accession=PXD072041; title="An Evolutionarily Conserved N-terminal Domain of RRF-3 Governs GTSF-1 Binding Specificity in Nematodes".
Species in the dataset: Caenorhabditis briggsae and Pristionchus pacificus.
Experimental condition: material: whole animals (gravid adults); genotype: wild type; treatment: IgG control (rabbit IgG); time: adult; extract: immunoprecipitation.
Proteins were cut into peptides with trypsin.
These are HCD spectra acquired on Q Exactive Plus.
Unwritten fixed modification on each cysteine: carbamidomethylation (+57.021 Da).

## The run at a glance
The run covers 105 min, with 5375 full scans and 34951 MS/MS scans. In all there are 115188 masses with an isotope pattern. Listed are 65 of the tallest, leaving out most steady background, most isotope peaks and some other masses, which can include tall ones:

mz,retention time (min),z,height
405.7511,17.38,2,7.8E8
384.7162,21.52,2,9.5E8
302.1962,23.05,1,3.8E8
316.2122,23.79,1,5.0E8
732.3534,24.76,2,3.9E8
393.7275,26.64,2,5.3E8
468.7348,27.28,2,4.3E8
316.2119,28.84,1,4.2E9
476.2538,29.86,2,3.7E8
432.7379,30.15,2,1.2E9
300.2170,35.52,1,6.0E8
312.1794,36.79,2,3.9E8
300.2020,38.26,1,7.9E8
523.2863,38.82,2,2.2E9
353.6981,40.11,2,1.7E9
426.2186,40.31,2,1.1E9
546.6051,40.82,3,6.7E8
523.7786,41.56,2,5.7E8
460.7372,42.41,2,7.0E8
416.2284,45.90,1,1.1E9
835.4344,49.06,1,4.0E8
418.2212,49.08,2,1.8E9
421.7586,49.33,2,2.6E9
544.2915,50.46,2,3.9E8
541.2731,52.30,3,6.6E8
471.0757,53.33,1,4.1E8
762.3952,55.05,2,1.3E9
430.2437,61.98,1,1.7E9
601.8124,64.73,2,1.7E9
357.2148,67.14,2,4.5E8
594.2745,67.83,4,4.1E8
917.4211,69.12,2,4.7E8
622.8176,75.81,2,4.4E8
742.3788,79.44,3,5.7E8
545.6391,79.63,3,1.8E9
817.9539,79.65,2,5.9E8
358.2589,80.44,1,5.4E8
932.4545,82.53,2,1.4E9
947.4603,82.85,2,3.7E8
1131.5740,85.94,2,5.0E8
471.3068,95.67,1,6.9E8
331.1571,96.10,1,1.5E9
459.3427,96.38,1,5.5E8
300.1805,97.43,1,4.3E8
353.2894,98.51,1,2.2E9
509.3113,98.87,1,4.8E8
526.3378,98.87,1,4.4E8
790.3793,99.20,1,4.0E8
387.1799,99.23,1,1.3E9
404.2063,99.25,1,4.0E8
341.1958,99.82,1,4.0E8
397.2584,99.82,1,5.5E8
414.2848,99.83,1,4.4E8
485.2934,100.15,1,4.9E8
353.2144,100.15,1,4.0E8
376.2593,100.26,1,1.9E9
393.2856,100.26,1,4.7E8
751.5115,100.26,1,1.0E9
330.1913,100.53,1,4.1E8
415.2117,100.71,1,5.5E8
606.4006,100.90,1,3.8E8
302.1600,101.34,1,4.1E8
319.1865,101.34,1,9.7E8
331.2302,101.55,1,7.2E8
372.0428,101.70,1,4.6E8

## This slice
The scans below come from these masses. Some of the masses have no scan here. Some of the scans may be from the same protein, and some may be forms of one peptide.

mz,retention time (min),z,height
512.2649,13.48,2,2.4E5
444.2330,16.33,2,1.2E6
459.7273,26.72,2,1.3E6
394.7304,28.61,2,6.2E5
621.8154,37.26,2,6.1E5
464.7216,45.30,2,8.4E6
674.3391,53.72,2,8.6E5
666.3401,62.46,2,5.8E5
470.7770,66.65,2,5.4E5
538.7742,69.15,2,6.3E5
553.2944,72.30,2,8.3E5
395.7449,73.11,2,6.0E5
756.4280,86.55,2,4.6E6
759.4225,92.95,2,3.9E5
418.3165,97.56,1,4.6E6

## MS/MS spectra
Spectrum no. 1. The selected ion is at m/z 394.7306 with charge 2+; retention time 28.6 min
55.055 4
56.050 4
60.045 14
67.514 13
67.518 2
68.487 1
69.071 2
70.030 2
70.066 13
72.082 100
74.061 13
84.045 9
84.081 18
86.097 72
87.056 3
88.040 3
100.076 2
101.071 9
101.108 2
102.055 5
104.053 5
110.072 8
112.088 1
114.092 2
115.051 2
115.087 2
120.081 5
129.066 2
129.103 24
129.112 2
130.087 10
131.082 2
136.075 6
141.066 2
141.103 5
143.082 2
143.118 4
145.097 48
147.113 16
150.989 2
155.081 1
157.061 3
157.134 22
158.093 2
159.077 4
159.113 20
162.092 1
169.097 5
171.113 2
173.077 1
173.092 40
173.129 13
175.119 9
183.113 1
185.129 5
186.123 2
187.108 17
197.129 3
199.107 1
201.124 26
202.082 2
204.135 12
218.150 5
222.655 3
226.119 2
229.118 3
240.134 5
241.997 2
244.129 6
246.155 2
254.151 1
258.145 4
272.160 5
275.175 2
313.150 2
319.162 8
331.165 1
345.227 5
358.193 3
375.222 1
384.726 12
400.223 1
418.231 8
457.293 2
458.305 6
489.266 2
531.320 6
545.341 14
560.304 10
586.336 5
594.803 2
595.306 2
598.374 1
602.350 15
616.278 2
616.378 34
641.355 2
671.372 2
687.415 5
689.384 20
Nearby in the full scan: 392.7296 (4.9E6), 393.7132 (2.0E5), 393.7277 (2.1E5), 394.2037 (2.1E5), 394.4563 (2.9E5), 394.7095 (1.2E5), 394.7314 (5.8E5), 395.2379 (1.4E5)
Interpretation: VSAIVDGK - 99%
Labelled peaks: [(147.113, "y1"), (204.135, "y2"), (319.162, "y3"), (418.231, "y4"), (531.320, "y5"), (602.350, "y6"), (689.384, "y7"), (187.108, "b2"), (258.145, "b3"), (129.103, "y1-H2O"), (130.087, "y1-NH3"), (186.123, "y2-H2O"), (400.223, "y4-H2O"), (671.372, "y7-H2O"), (169.097, "b2-H2O"), (240.134, "b3-H2O"), (159.113, "a2"), (254.151, "internal-SAI-H2O"), (272.160, "internal-SAI"), (60.045, "immonium S"), (72.082, "immonium V"), (84.081, "immonium K-NH3"), (86.097, "immonium L/I"), (88.040, "immonium D"), (101.108, "immonium K")]

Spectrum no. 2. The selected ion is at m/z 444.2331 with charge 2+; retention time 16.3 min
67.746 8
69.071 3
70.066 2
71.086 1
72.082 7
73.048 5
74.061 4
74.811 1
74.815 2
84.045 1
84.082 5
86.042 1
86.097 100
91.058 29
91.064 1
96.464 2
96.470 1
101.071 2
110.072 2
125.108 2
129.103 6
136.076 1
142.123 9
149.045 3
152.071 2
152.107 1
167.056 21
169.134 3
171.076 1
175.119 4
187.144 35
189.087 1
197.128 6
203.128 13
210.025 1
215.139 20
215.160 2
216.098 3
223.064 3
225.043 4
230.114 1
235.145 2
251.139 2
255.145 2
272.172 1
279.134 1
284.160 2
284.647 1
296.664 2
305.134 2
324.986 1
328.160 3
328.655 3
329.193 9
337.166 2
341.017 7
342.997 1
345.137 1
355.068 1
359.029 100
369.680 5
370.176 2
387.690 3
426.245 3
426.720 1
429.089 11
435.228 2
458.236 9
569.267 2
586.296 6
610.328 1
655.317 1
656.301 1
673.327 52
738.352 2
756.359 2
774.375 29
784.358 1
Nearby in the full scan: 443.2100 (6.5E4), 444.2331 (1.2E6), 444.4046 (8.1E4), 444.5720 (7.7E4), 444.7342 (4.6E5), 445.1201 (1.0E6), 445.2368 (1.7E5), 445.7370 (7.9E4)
Interpretation: ITSQEGPR - 99%
Labelled peaks: [(175.119, "y1"), (272.172, "y2"), (329.193, "y3"), (458.236, "y4"), (586.296, "y5"), (673.327, "y6"), (337.166, "y6++"), (774.375, "y7"), (387.690, "y7++"), (215.139, "b2"), (255.145, "y2-NH3"), (569.267, "y5-NH3"), (284.647, "y5-H2O++"), (655.317, "y6-H2O"), (656.301, "y6-NH3"), (328.160, "y6-H2O++"), (328.655, "y6-NH3++"), (756.359, "y7-H2O"), (197.128, "b2-H2O"), (284.160, "b3-H2O"), (187.144, "a2"), (435.228, "parent-H2O++"), (171.076, "internal-TS-H2O"), (189.087, "internal-TS"), (216.098, "internal-SQ"), (70.066, "immonium P"), (74.061, "immonium T"), (84.045, "immonium E-H2O"), (86.097, "immonium L/I"), (101.071, "immonium Q")]

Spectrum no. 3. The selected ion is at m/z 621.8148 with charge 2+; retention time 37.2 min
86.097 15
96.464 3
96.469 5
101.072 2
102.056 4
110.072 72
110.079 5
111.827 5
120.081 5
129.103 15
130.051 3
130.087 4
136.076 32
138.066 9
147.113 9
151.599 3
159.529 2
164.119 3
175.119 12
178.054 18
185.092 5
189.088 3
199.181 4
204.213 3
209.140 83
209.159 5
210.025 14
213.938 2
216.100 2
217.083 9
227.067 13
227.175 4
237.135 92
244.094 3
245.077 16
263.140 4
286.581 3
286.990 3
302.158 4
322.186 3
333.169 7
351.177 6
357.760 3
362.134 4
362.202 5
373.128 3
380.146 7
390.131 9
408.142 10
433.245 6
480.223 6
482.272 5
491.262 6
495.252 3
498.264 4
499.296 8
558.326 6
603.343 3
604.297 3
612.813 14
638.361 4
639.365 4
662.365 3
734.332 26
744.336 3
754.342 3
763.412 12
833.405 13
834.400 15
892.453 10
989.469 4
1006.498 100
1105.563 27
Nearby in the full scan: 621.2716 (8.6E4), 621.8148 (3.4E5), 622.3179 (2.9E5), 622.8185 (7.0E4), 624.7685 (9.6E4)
Interpretation: HVNETYPNLR - 99%
Labelled peaks: [(175.119, "y1"), (499.296, "y4"), (662.365, "y5"), (763.412, "y6"), (892.453, "y7"), (1006.498, "y8"), (1105.563, "y9"), (237.135, "b2"), (351.177, "b3"), (480.223, "b4"), (744.336, "b6"), (482.272, "y4-NH3"), (989.469, "y8-NH3"), (333.169, "b3-H2O"), (209.140, "a2"), (612.813, "parent-H2O++"), (216.100, "internal-NE-CO"), (244.094, "internal-NE"), (86.097, "immonium L/I"), (102.056, "immonium E"), (110.072, "immonium H"), (136.076, "immonium Y")]

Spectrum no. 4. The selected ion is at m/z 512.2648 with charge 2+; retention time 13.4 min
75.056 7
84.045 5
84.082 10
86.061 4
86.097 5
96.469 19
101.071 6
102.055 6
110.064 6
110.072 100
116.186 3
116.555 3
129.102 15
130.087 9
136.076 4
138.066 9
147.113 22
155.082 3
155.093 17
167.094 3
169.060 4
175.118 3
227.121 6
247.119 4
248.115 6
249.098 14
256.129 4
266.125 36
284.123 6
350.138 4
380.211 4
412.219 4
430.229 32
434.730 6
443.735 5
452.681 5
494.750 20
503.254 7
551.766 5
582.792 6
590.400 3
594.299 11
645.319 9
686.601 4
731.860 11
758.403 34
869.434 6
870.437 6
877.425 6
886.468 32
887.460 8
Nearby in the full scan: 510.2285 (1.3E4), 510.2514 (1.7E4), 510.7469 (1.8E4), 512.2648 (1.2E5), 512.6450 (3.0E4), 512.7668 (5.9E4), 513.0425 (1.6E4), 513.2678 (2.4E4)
Interpretation: HQLSQPGEK - 99%
Labelled peaks: [(147.113, "y1"), (430.229, "y4"), (645.319, "y6"), (758.403, "y7"), (886.468, "y8"), (443.735, "y8++"), (266.125, "b2"), (594.299, "b5"), (129.102, "y1-H2O"), (130.087, "y1-NH3"), (412.219, "y4-H2O"), (869.434, "y8-NH3"), (434.730, "y8-H2O++"), (248.115, "b2-H2O"), (249.098, "b2-NH3"), (503.254, "parent-H2O++"), (155.082, "internal-PG"), (284.123, "internal-PGE"), (84.045, "immonium E-H2O"), (84.082, "immonium K-NH3"), (86.097, "immonium L/I"), (101.071, "immonium Q"), (102.055, "immonium E"), (110.072, "immonium H"), (870.437, "y8-NH3 13C")]

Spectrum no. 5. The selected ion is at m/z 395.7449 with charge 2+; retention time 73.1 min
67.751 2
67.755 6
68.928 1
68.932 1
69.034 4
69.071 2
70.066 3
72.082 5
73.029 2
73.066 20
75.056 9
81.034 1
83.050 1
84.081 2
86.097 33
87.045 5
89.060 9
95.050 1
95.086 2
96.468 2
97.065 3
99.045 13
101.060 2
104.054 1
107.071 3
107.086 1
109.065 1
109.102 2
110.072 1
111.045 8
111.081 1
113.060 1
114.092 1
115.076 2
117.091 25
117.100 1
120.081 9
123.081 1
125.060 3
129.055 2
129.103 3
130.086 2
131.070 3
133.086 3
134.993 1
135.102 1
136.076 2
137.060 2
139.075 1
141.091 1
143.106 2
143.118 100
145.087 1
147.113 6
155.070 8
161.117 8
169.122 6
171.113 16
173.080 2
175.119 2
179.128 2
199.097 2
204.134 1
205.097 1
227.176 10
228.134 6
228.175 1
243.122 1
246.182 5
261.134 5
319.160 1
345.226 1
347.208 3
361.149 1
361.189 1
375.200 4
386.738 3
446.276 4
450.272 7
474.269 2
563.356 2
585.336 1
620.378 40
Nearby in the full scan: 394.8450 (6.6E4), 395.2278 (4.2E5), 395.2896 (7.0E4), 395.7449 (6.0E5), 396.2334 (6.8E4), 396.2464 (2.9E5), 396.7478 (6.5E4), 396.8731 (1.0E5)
Interpretation: GIGLGFVK - 95%
Labelled peaks: [(147.113, "y1"), (246.182, "y2"), (450.272, "y4"), (563.356, "y5"), (620.378, "y6"), (171.113, "b2"), (228.134, "b3"), (129.103, "y1-H2O"), (130.086, "y1-NH3"), (143.118, "a2"), (386.738, "parent-H2O++"), (205.097, "internal-GF"), (72.082, "immonium V"), (84.081, "immonium K-NH3"), (86.097, "immonium L/I"), (120.081, "immonium F")]

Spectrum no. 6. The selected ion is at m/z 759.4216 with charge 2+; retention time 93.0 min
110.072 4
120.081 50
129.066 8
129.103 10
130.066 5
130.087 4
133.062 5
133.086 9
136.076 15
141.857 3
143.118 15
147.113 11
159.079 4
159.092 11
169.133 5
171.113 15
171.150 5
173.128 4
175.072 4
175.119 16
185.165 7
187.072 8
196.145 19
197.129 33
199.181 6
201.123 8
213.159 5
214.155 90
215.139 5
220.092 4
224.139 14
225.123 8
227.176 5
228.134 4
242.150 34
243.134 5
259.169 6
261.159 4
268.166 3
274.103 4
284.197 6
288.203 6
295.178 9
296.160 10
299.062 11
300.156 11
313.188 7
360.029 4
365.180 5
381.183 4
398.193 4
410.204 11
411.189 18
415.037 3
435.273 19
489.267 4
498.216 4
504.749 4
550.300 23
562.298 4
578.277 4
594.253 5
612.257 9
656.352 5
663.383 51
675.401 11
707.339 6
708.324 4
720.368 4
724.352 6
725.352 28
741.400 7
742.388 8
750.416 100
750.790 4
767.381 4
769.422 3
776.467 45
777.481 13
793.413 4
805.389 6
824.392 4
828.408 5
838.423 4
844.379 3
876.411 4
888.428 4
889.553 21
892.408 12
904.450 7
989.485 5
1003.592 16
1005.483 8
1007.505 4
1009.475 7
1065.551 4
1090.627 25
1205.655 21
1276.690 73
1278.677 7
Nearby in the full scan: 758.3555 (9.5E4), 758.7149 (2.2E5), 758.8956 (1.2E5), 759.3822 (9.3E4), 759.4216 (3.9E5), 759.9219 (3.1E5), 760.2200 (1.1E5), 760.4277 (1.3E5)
Interpretation: QIADSNLIIDFLR - 99%
Labelled peaks: [(175.119, "y1"), (288.203, "y2"), (435.273, "y3"), (550.300, "y4"), (663.383, "y5"), (776.467, "y6"), (889.553, "y7"), (1003.592, "y8"), (1090.627, "y9"), (1205.655, "y10"), (1276.690, "y11"), (242.150, "b2"), (313.188, "b3"), (224.139, "b2-H2O"), (225.123, "b2-NH3"), (295.178, "b3-H2O"), (296.160, "b3-NH3"), (410.204, "b4-H2O"), (411.189, "b4-NH3"), (498.216, "b5-NH3"), (612.257, "b6-NH3"), (725.352, "b7-NH3"), (1065.551, "b10-H2O"), (214.155, "a2"), (750.416, "parent-H2O++"), (187.072, "internal-AD"), (199.181, "internal-LI-CO"), (227.176, "internal-LI"), (228.134, "internal-NL"), (261.159, "internal-FL"), (274.103, "internal-ADS"), (300.156, "internal-IAD"), (120.081, "immonium F")]

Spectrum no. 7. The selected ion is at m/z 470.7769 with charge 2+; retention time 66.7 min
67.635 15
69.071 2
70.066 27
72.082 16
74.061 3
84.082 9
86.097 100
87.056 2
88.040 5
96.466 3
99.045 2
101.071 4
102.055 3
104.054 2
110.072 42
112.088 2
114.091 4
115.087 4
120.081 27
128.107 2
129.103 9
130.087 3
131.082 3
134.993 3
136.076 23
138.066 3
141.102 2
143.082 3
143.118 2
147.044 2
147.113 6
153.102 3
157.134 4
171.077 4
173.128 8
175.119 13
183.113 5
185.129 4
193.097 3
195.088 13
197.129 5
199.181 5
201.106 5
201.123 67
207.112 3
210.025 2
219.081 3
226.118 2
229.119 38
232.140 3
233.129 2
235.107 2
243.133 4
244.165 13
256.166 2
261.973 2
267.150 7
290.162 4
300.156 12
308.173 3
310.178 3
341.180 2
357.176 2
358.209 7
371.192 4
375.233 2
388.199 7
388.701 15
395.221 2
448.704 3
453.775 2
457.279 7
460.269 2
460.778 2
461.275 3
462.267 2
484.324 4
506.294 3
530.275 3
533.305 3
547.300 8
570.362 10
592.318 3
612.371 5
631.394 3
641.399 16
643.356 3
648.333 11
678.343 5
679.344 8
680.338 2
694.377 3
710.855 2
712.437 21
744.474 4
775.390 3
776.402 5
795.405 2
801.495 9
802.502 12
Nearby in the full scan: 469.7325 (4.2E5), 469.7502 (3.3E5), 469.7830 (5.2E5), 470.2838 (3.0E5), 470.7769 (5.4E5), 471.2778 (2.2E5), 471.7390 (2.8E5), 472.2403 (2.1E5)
Interpretation: DLAAIVNPK - 99%
Labelled peaks: [(147.113, "y1"), (244.165, "y2"), (358.209, "y3"), (457.279, "y4"), (570.362, "y5"), (641.399, "y6"), (712.437, "y7"), (229.119, "b2"), (300.156, "b3"), (371.192, "b4"), (129.103, "y1-H2O"), (130.087, "y1-NH3"), (341.180, "y3-NH3"), (88.040, "a1"), (201.123, "a2"), (462.267, "parent-NH3++"), (115.087, "internal-AA-CO"), (143.082, "internal-AA"), (157.134, "internal-LA-CO"), (185.129, "internal-LA"), (256.166, "internal-LAA"), (70.066, "immonium P"), (72.082, "immonium V"), (84.082, "immonium K-NH3"), (86.097, "immonium L/I"), (87.056, "immonium N")]

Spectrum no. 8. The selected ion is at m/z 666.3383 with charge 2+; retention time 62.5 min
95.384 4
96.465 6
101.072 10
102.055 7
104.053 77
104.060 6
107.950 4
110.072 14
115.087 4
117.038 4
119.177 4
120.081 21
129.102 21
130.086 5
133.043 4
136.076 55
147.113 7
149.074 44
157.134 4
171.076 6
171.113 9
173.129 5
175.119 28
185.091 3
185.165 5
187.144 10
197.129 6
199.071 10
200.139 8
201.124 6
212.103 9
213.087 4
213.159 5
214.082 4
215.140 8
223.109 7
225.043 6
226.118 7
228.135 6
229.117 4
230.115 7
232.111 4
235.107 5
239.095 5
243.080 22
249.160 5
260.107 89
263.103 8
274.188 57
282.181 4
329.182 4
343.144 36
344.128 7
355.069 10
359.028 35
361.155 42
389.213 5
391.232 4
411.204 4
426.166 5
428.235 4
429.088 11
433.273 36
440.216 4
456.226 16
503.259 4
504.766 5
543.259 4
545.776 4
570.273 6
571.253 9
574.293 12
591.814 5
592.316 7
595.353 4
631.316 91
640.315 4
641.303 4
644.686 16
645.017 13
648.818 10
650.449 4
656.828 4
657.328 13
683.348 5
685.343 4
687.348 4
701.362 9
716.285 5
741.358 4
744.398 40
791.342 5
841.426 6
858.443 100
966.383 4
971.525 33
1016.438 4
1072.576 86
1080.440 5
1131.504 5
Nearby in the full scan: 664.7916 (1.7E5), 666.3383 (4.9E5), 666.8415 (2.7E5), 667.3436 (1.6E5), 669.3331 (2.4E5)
Interpretation: MQTINLGANDVR - 99%
Labelled peaks: [(175.119, "y1"), (274.188, "y2"), (389.213, "y3"), (503.259, "y4"), (574.293, "y5"), (631.316, "y6"), (744.398, "y7"), (858.443, "y8"), (971.525, "y9"), (1072.576, "y10"), (260.107, "b2"), (361.155, "b3"), (701.362, "b6"), (591.814, "y11-H2O++"), (243.080, "b2-NH3"), (343.144, "b3-H2O"), (344.128, "b3-NH3"), (456.226, "b4-H2O"), (570.273, "b5-H2O"), (571.253, "b5-NH3"), (683.348, "b6-H2O"), (741.358, "b7-NH3"), (232.111, "a2"), (171.113, "internal-LG"), (187.144, "internal-TI-CO"), (197.129, "internal-TI-H2O"), (200.139, "internal-IN-CO"), (212.103, "internal-QT-H2O"), (215.140, "internal-TI"), (228.135, "internal-IN"), (230.115, "internal-QT"), (329.182, "internal-TIN"), (101.072, "immonium Q"), (104.053, "immonium M"), (592.316, "y11-H2O++ 13C")]

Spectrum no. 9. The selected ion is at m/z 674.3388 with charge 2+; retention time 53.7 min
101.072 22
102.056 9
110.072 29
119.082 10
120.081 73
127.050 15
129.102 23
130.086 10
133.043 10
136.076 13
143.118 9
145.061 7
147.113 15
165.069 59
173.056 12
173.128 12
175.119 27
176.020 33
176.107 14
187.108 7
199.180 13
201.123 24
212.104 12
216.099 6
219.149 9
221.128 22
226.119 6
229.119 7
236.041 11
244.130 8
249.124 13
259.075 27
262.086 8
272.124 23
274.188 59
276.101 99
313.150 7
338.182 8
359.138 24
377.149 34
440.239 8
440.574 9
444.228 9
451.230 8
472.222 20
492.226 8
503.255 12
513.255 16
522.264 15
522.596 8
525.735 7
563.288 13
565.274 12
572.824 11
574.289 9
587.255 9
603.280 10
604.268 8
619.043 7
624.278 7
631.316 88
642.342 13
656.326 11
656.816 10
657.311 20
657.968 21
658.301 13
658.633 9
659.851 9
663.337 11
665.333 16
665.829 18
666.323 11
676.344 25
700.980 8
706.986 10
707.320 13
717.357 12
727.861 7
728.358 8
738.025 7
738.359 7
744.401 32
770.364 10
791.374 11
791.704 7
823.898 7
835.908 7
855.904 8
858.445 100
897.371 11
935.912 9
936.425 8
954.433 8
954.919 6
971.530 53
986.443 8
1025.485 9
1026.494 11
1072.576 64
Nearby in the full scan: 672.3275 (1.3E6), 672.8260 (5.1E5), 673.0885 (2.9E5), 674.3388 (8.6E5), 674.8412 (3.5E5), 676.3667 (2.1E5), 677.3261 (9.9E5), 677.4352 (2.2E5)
Relative to scan 8, the neutral mass is about 16.00 Da heavier. The peaks in common include scan 8's y2, y4, y5, y6, y7, y8, y9 and y10. Moved by the same mass: scan 8's b2 to 276.101, b3 to 377.149, b6 to 717.357.
Interpretation: M[Oxidation]QTINLGANDVR - 99%
Labelled peaks: [(175.119, "y1"), (274.188, "y2"), (503.255, "y4"), (574.289, "y5"), (631.316, "y6"), (744.401, "y7"), (858.445, "y8"), (971.530, "y9"), (1072.576, "y10"), (276.101, "b2"), (377.149, "b3"), (717.357, "b6"), (212.104, "b2-CH4SO"), (259.075, "b2-NH3"), (313.150, "b3-CH4SO"), (359.138, "b3-H2O"), (472.222, "b4-H2O"), (587.255, "b5-NH3"), (642.342, "parent-CH4SO++"), (665.333, "parent-H2O++"), (665.829, "parent-NH3++"), (101.072, "immonium Q")]

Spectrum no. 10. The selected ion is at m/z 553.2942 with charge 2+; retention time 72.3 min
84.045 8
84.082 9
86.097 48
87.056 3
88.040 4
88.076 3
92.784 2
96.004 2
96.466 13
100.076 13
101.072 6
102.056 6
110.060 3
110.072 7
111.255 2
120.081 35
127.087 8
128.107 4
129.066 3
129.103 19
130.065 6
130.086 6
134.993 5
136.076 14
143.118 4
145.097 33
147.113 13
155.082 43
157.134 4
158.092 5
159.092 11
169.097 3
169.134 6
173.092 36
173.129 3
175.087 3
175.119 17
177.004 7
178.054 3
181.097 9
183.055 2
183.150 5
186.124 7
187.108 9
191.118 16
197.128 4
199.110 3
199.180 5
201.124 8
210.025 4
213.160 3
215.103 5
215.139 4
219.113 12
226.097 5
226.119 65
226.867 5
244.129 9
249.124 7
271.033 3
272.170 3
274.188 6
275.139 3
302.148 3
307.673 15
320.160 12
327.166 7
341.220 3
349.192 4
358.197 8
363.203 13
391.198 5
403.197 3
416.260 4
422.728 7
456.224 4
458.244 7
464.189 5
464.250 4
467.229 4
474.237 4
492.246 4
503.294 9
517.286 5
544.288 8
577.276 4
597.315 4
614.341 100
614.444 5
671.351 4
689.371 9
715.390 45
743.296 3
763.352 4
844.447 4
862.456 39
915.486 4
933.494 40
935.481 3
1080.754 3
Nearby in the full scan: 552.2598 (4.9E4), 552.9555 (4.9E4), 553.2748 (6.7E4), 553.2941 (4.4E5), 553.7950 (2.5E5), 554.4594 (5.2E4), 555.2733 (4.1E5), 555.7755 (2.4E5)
Interpretation: ATAFTPGWVR - 99%
Labelled peaks: [(175.119, "y1"), (274.188, "y2"), (517.286, "y4"), (614.341, "y5"), (307.673, "y5++"), (715.390, "y6"), (358.197, "y6++"), (862.456, "y7"), (933.494, "y8"), (173.092, "b2"), (244.129, "b3"), (391.198, "b4"), (492.246, "b5"), (158.092, "y1-NH3"), (597.315, "y5-NH3"), (349.192, "y6-H2O++"), (844.447, "y7-H2O"), (422.728, "y7-H2O++"), (915.486, "y8-H2O"), (458.244, "y8-H2O++"), (155.082, "b2-H2O"), (226.119, "b3-H2O"), (474.237, "b5-H2O"), (145.097, "a2"), (363.203, "a4"), (464.250, "a5"), (544.288, "parent-H2O++"), (181.097, "internal-TP-H2O"), (191.118, "internal-AF-CO"), (199.110, "internal-TP"), (219.113, "internal-AF"), (249.124, "internal-FT"), (302.148, "internal-TAF-H2O"), (320.160, "internal-TAF"), (403.197, "internal-FTPG"), (120.081, "immonium F"), (159.092, "immonium W")]

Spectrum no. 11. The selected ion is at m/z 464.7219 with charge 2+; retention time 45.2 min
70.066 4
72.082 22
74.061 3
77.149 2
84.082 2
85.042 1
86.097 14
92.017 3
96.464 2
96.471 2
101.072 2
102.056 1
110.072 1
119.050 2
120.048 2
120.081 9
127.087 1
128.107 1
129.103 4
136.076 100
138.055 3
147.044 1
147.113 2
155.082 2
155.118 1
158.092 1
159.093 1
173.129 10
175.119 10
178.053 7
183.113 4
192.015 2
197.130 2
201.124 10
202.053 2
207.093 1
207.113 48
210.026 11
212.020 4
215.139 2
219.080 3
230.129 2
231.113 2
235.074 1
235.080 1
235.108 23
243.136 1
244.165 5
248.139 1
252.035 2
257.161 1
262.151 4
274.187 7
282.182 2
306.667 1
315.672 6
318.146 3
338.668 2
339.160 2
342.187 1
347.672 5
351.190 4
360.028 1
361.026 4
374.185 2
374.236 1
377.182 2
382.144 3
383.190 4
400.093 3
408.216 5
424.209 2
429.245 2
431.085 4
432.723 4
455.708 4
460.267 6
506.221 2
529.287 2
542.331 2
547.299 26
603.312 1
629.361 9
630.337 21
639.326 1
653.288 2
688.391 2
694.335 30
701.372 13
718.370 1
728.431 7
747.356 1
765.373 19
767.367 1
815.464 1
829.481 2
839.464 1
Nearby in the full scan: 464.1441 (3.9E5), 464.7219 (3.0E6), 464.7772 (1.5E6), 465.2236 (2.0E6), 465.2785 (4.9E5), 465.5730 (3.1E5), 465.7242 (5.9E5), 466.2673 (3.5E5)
Interpretation: YAM[Oxidation]SWVR - 99%
Labelled peaks: [(175.119, "y1"), (274.187, "y2"), (460.267, "y3"), (547.299, "y4"), (694.335, "y5"), (347.672, "y5++"), (765.373, "y6"), (383.190, "y6++"), (235.108, "b2"), (382.144, "b3"), (158.092, "y1-NH3"), (257.161, "y2-NH3"), (529.287, "y4-H2O"), (630.337, "y5-CH4SO"), (315.672, "y5-CH4SO++"), (338.668, "y5-H2O++"), (339.160, "y5-NH3++"), (701.372, "y6-CH4SO"), (747.356, "y6-H2O"), (351.190, "y6-CH4SO++"), (374.185, "y6-H2O++"), (318.146, "b3-CH4SO"), (207.113, "a2"), (432.723, "parent-CH4SO++"), (219.080, "internal-AM[Oxidation]"), (235.074, "internal-M[Oxidation]S"), (72.082, "immonium V"), (136.076, "immonium Y"), (159.093, "immonium W")]

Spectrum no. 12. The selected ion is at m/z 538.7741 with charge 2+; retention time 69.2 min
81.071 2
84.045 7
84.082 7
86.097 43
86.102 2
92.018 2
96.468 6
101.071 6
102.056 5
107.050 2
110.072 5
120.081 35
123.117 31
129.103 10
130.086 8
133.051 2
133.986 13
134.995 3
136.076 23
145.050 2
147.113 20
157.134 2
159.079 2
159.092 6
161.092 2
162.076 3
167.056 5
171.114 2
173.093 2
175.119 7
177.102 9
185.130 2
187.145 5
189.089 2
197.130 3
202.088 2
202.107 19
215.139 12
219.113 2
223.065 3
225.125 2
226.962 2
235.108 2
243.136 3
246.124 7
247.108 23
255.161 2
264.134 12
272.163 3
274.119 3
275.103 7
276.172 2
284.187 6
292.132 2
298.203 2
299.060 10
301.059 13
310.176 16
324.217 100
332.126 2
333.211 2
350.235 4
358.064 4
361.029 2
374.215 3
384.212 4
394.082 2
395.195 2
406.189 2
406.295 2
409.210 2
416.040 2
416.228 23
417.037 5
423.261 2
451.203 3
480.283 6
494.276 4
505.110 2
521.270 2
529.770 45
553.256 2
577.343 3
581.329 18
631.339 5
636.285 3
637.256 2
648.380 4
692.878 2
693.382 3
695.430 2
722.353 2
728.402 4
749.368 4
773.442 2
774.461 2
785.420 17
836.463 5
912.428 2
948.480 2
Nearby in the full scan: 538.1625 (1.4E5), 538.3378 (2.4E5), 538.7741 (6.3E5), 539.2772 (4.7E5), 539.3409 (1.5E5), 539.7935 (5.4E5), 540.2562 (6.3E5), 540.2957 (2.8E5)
Interpretation: QYGFTGLYK - 99%
Labelled peaks: [(147.113, "y1"), (310.176, "y2"), (423.261, "y3"), (480.283, "y4"), (581.329, "y5"), (728.402, "y6"), (785.420, "y7"), (948.480, "y8"), (292.132, "b2"), (129.103, "y1-H2O"), (130.086, "y1-NH3"), (384.212, "y7-H2O++"), (274.119, "b2-H2O"), (275.103, "b2-NH3"), (332.126, "b3-NH3"), (637.256, "b6-NH3"), (749.368, "b7-H2O"), (912.428, "b8-H2O"), (101.071, "a1"), (264.134, "a2"), (529.770, "parent-H2O++"), (272.163, "internal-TGL"), (84.045, "immonium Q-NH3"), (84.082, "immonium K-NH3"), (86.097, "immonium L/I"), (120.081, "immonium F"), (136.076, "immonium Y")]

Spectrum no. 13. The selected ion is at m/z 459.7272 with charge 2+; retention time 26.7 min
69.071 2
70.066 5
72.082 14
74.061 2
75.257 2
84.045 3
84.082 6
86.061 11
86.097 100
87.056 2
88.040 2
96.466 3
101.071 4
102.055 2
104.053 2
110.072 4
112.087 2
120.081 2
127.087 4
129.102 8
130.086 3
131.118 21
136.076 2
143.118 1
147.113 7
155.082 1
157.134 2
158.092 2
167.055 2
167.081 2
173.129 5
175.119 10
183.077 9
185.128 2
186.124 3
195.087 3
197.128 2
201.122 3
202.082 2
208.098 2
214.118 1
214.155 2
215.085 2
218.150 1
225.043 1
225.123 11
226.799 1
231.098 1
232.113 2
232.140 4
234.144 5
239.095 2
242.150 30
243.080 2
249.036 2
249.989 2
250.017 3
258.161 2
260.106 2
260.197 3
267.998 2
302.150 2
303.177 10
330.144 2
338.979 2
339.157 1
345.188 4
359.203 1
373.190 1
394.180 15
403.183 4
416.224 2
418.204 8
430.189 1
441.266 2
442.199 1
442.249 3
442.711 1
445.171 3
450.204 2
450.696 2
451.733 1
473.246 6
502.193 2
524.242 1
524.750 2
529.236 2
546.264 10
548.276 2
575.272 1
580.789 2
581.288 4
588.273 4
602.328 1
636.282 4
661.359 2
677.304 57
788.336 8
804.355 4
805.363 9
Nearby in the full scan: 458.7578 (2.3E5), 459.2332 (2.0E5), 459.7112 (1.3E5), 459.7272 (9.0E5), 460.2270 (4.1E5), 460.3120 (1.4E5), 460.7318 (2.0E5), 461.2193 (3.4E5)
Interpretation: IQMQDAGR - 99%
Labelled peaks: [(175.119, "y1"), (232.140, "y2"), (303.177, "y3"), (418.204, "y4"), (546.264, "y5"), (677.304, "y6"), (339.157, "y6++"), (805.363, "y7"), (403.183, "y7++"), (242.150, "b2"), (373.190, "b3"), (158.092, "y1-NH3"), (529.236, "y5-NH3"), (788.336, "y7-NH3"), (394.180, "y7-H2O++"), (225.123, "b2-NH3"), (214.155, "a2"), (232.113, "internal-QM-CO"), (260.106, "internal-QM"), (84.045, "immonium Q-NH3"), (86.097, "immonium L/I"), (88.040, "immonium D"), (101.071, "immonium Q"), (104.053, "immonium M"), (112.087, "immonium R-NH3")]

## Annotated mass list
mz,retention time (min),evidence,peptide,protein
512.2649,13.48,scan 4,HQLSQPGEK,Mitochondrial carrier protein (A0A2A6BJV7)
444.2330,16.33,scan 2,ITSQEGPR,Mitochondrial carrier protein (A0A2A6BJV7)
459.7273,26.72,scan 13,IQMQDAGR,Mitochondrial carrier protein (A0A2A6BJV7)
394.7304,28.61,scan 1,VSAIVDGK,Dehydrogenase (A0A2A6B5T4)
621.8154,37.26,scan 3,HVNETYPNLR,Homeobox domain-containing protein (A0A8R1U5L4)
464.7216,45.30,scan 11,YAM[Oxidation]SWVR,-
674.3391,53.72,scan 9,M[Oxidation]QTINLGANDVR,Mitochondrial carrier protein (A0A2A6BJV7)
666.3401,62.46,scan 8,MQTINLGANDVR,Mitochondrial carrier protein (A0A2A6BJV7)
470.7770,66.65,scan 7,DLAAIVNPK,Dehydrogenase (A0A2A6B5T4)
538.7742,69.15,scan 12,QYGFTGLYK,Mitochondrial carrier protein (A0A2A6BJV7)
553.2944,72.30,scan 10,ATAFTPGWVR,Dehydrogenase (A0A2A6B5T4)
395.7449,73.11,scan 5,GIGLGFVK,Dehydrogenase (A0A2A6B5T4)
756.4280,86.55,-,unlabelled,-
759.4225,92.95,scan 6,QIADSNLIIDFLR,Homeobox domain-containing protein (A0A8R1U5L4)
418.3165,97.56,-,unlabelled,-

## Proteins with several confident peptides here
- Scans 1, 5, 7 and 10: 4 peptides of Dehydrogenase (WBGene00099381, A0A2A6B5T4, Pristionchus pacificus). These scans cover residues 12-19, 42-50, 71-78 and 198-207 of its 419 residues.
- Scans 2, 4, 8, 9, 12 and 13: 5 peptides of Mitochondrial carrier protein (WBGene00109202, A0A2A6BJV7, Pristionchus pacificus). These scans cover residues 128-136, 166-173, 214-222, 289-300 and 311-318 of its 359 residues.
- Scans 3 and 6: 2 peptides of Homeobox domain-containing protein (WBGene00095876, A0A8R1U5L4, Pristionchus pacificus). These scans cover residues 564-576 and 715-724 of its 1852 residues.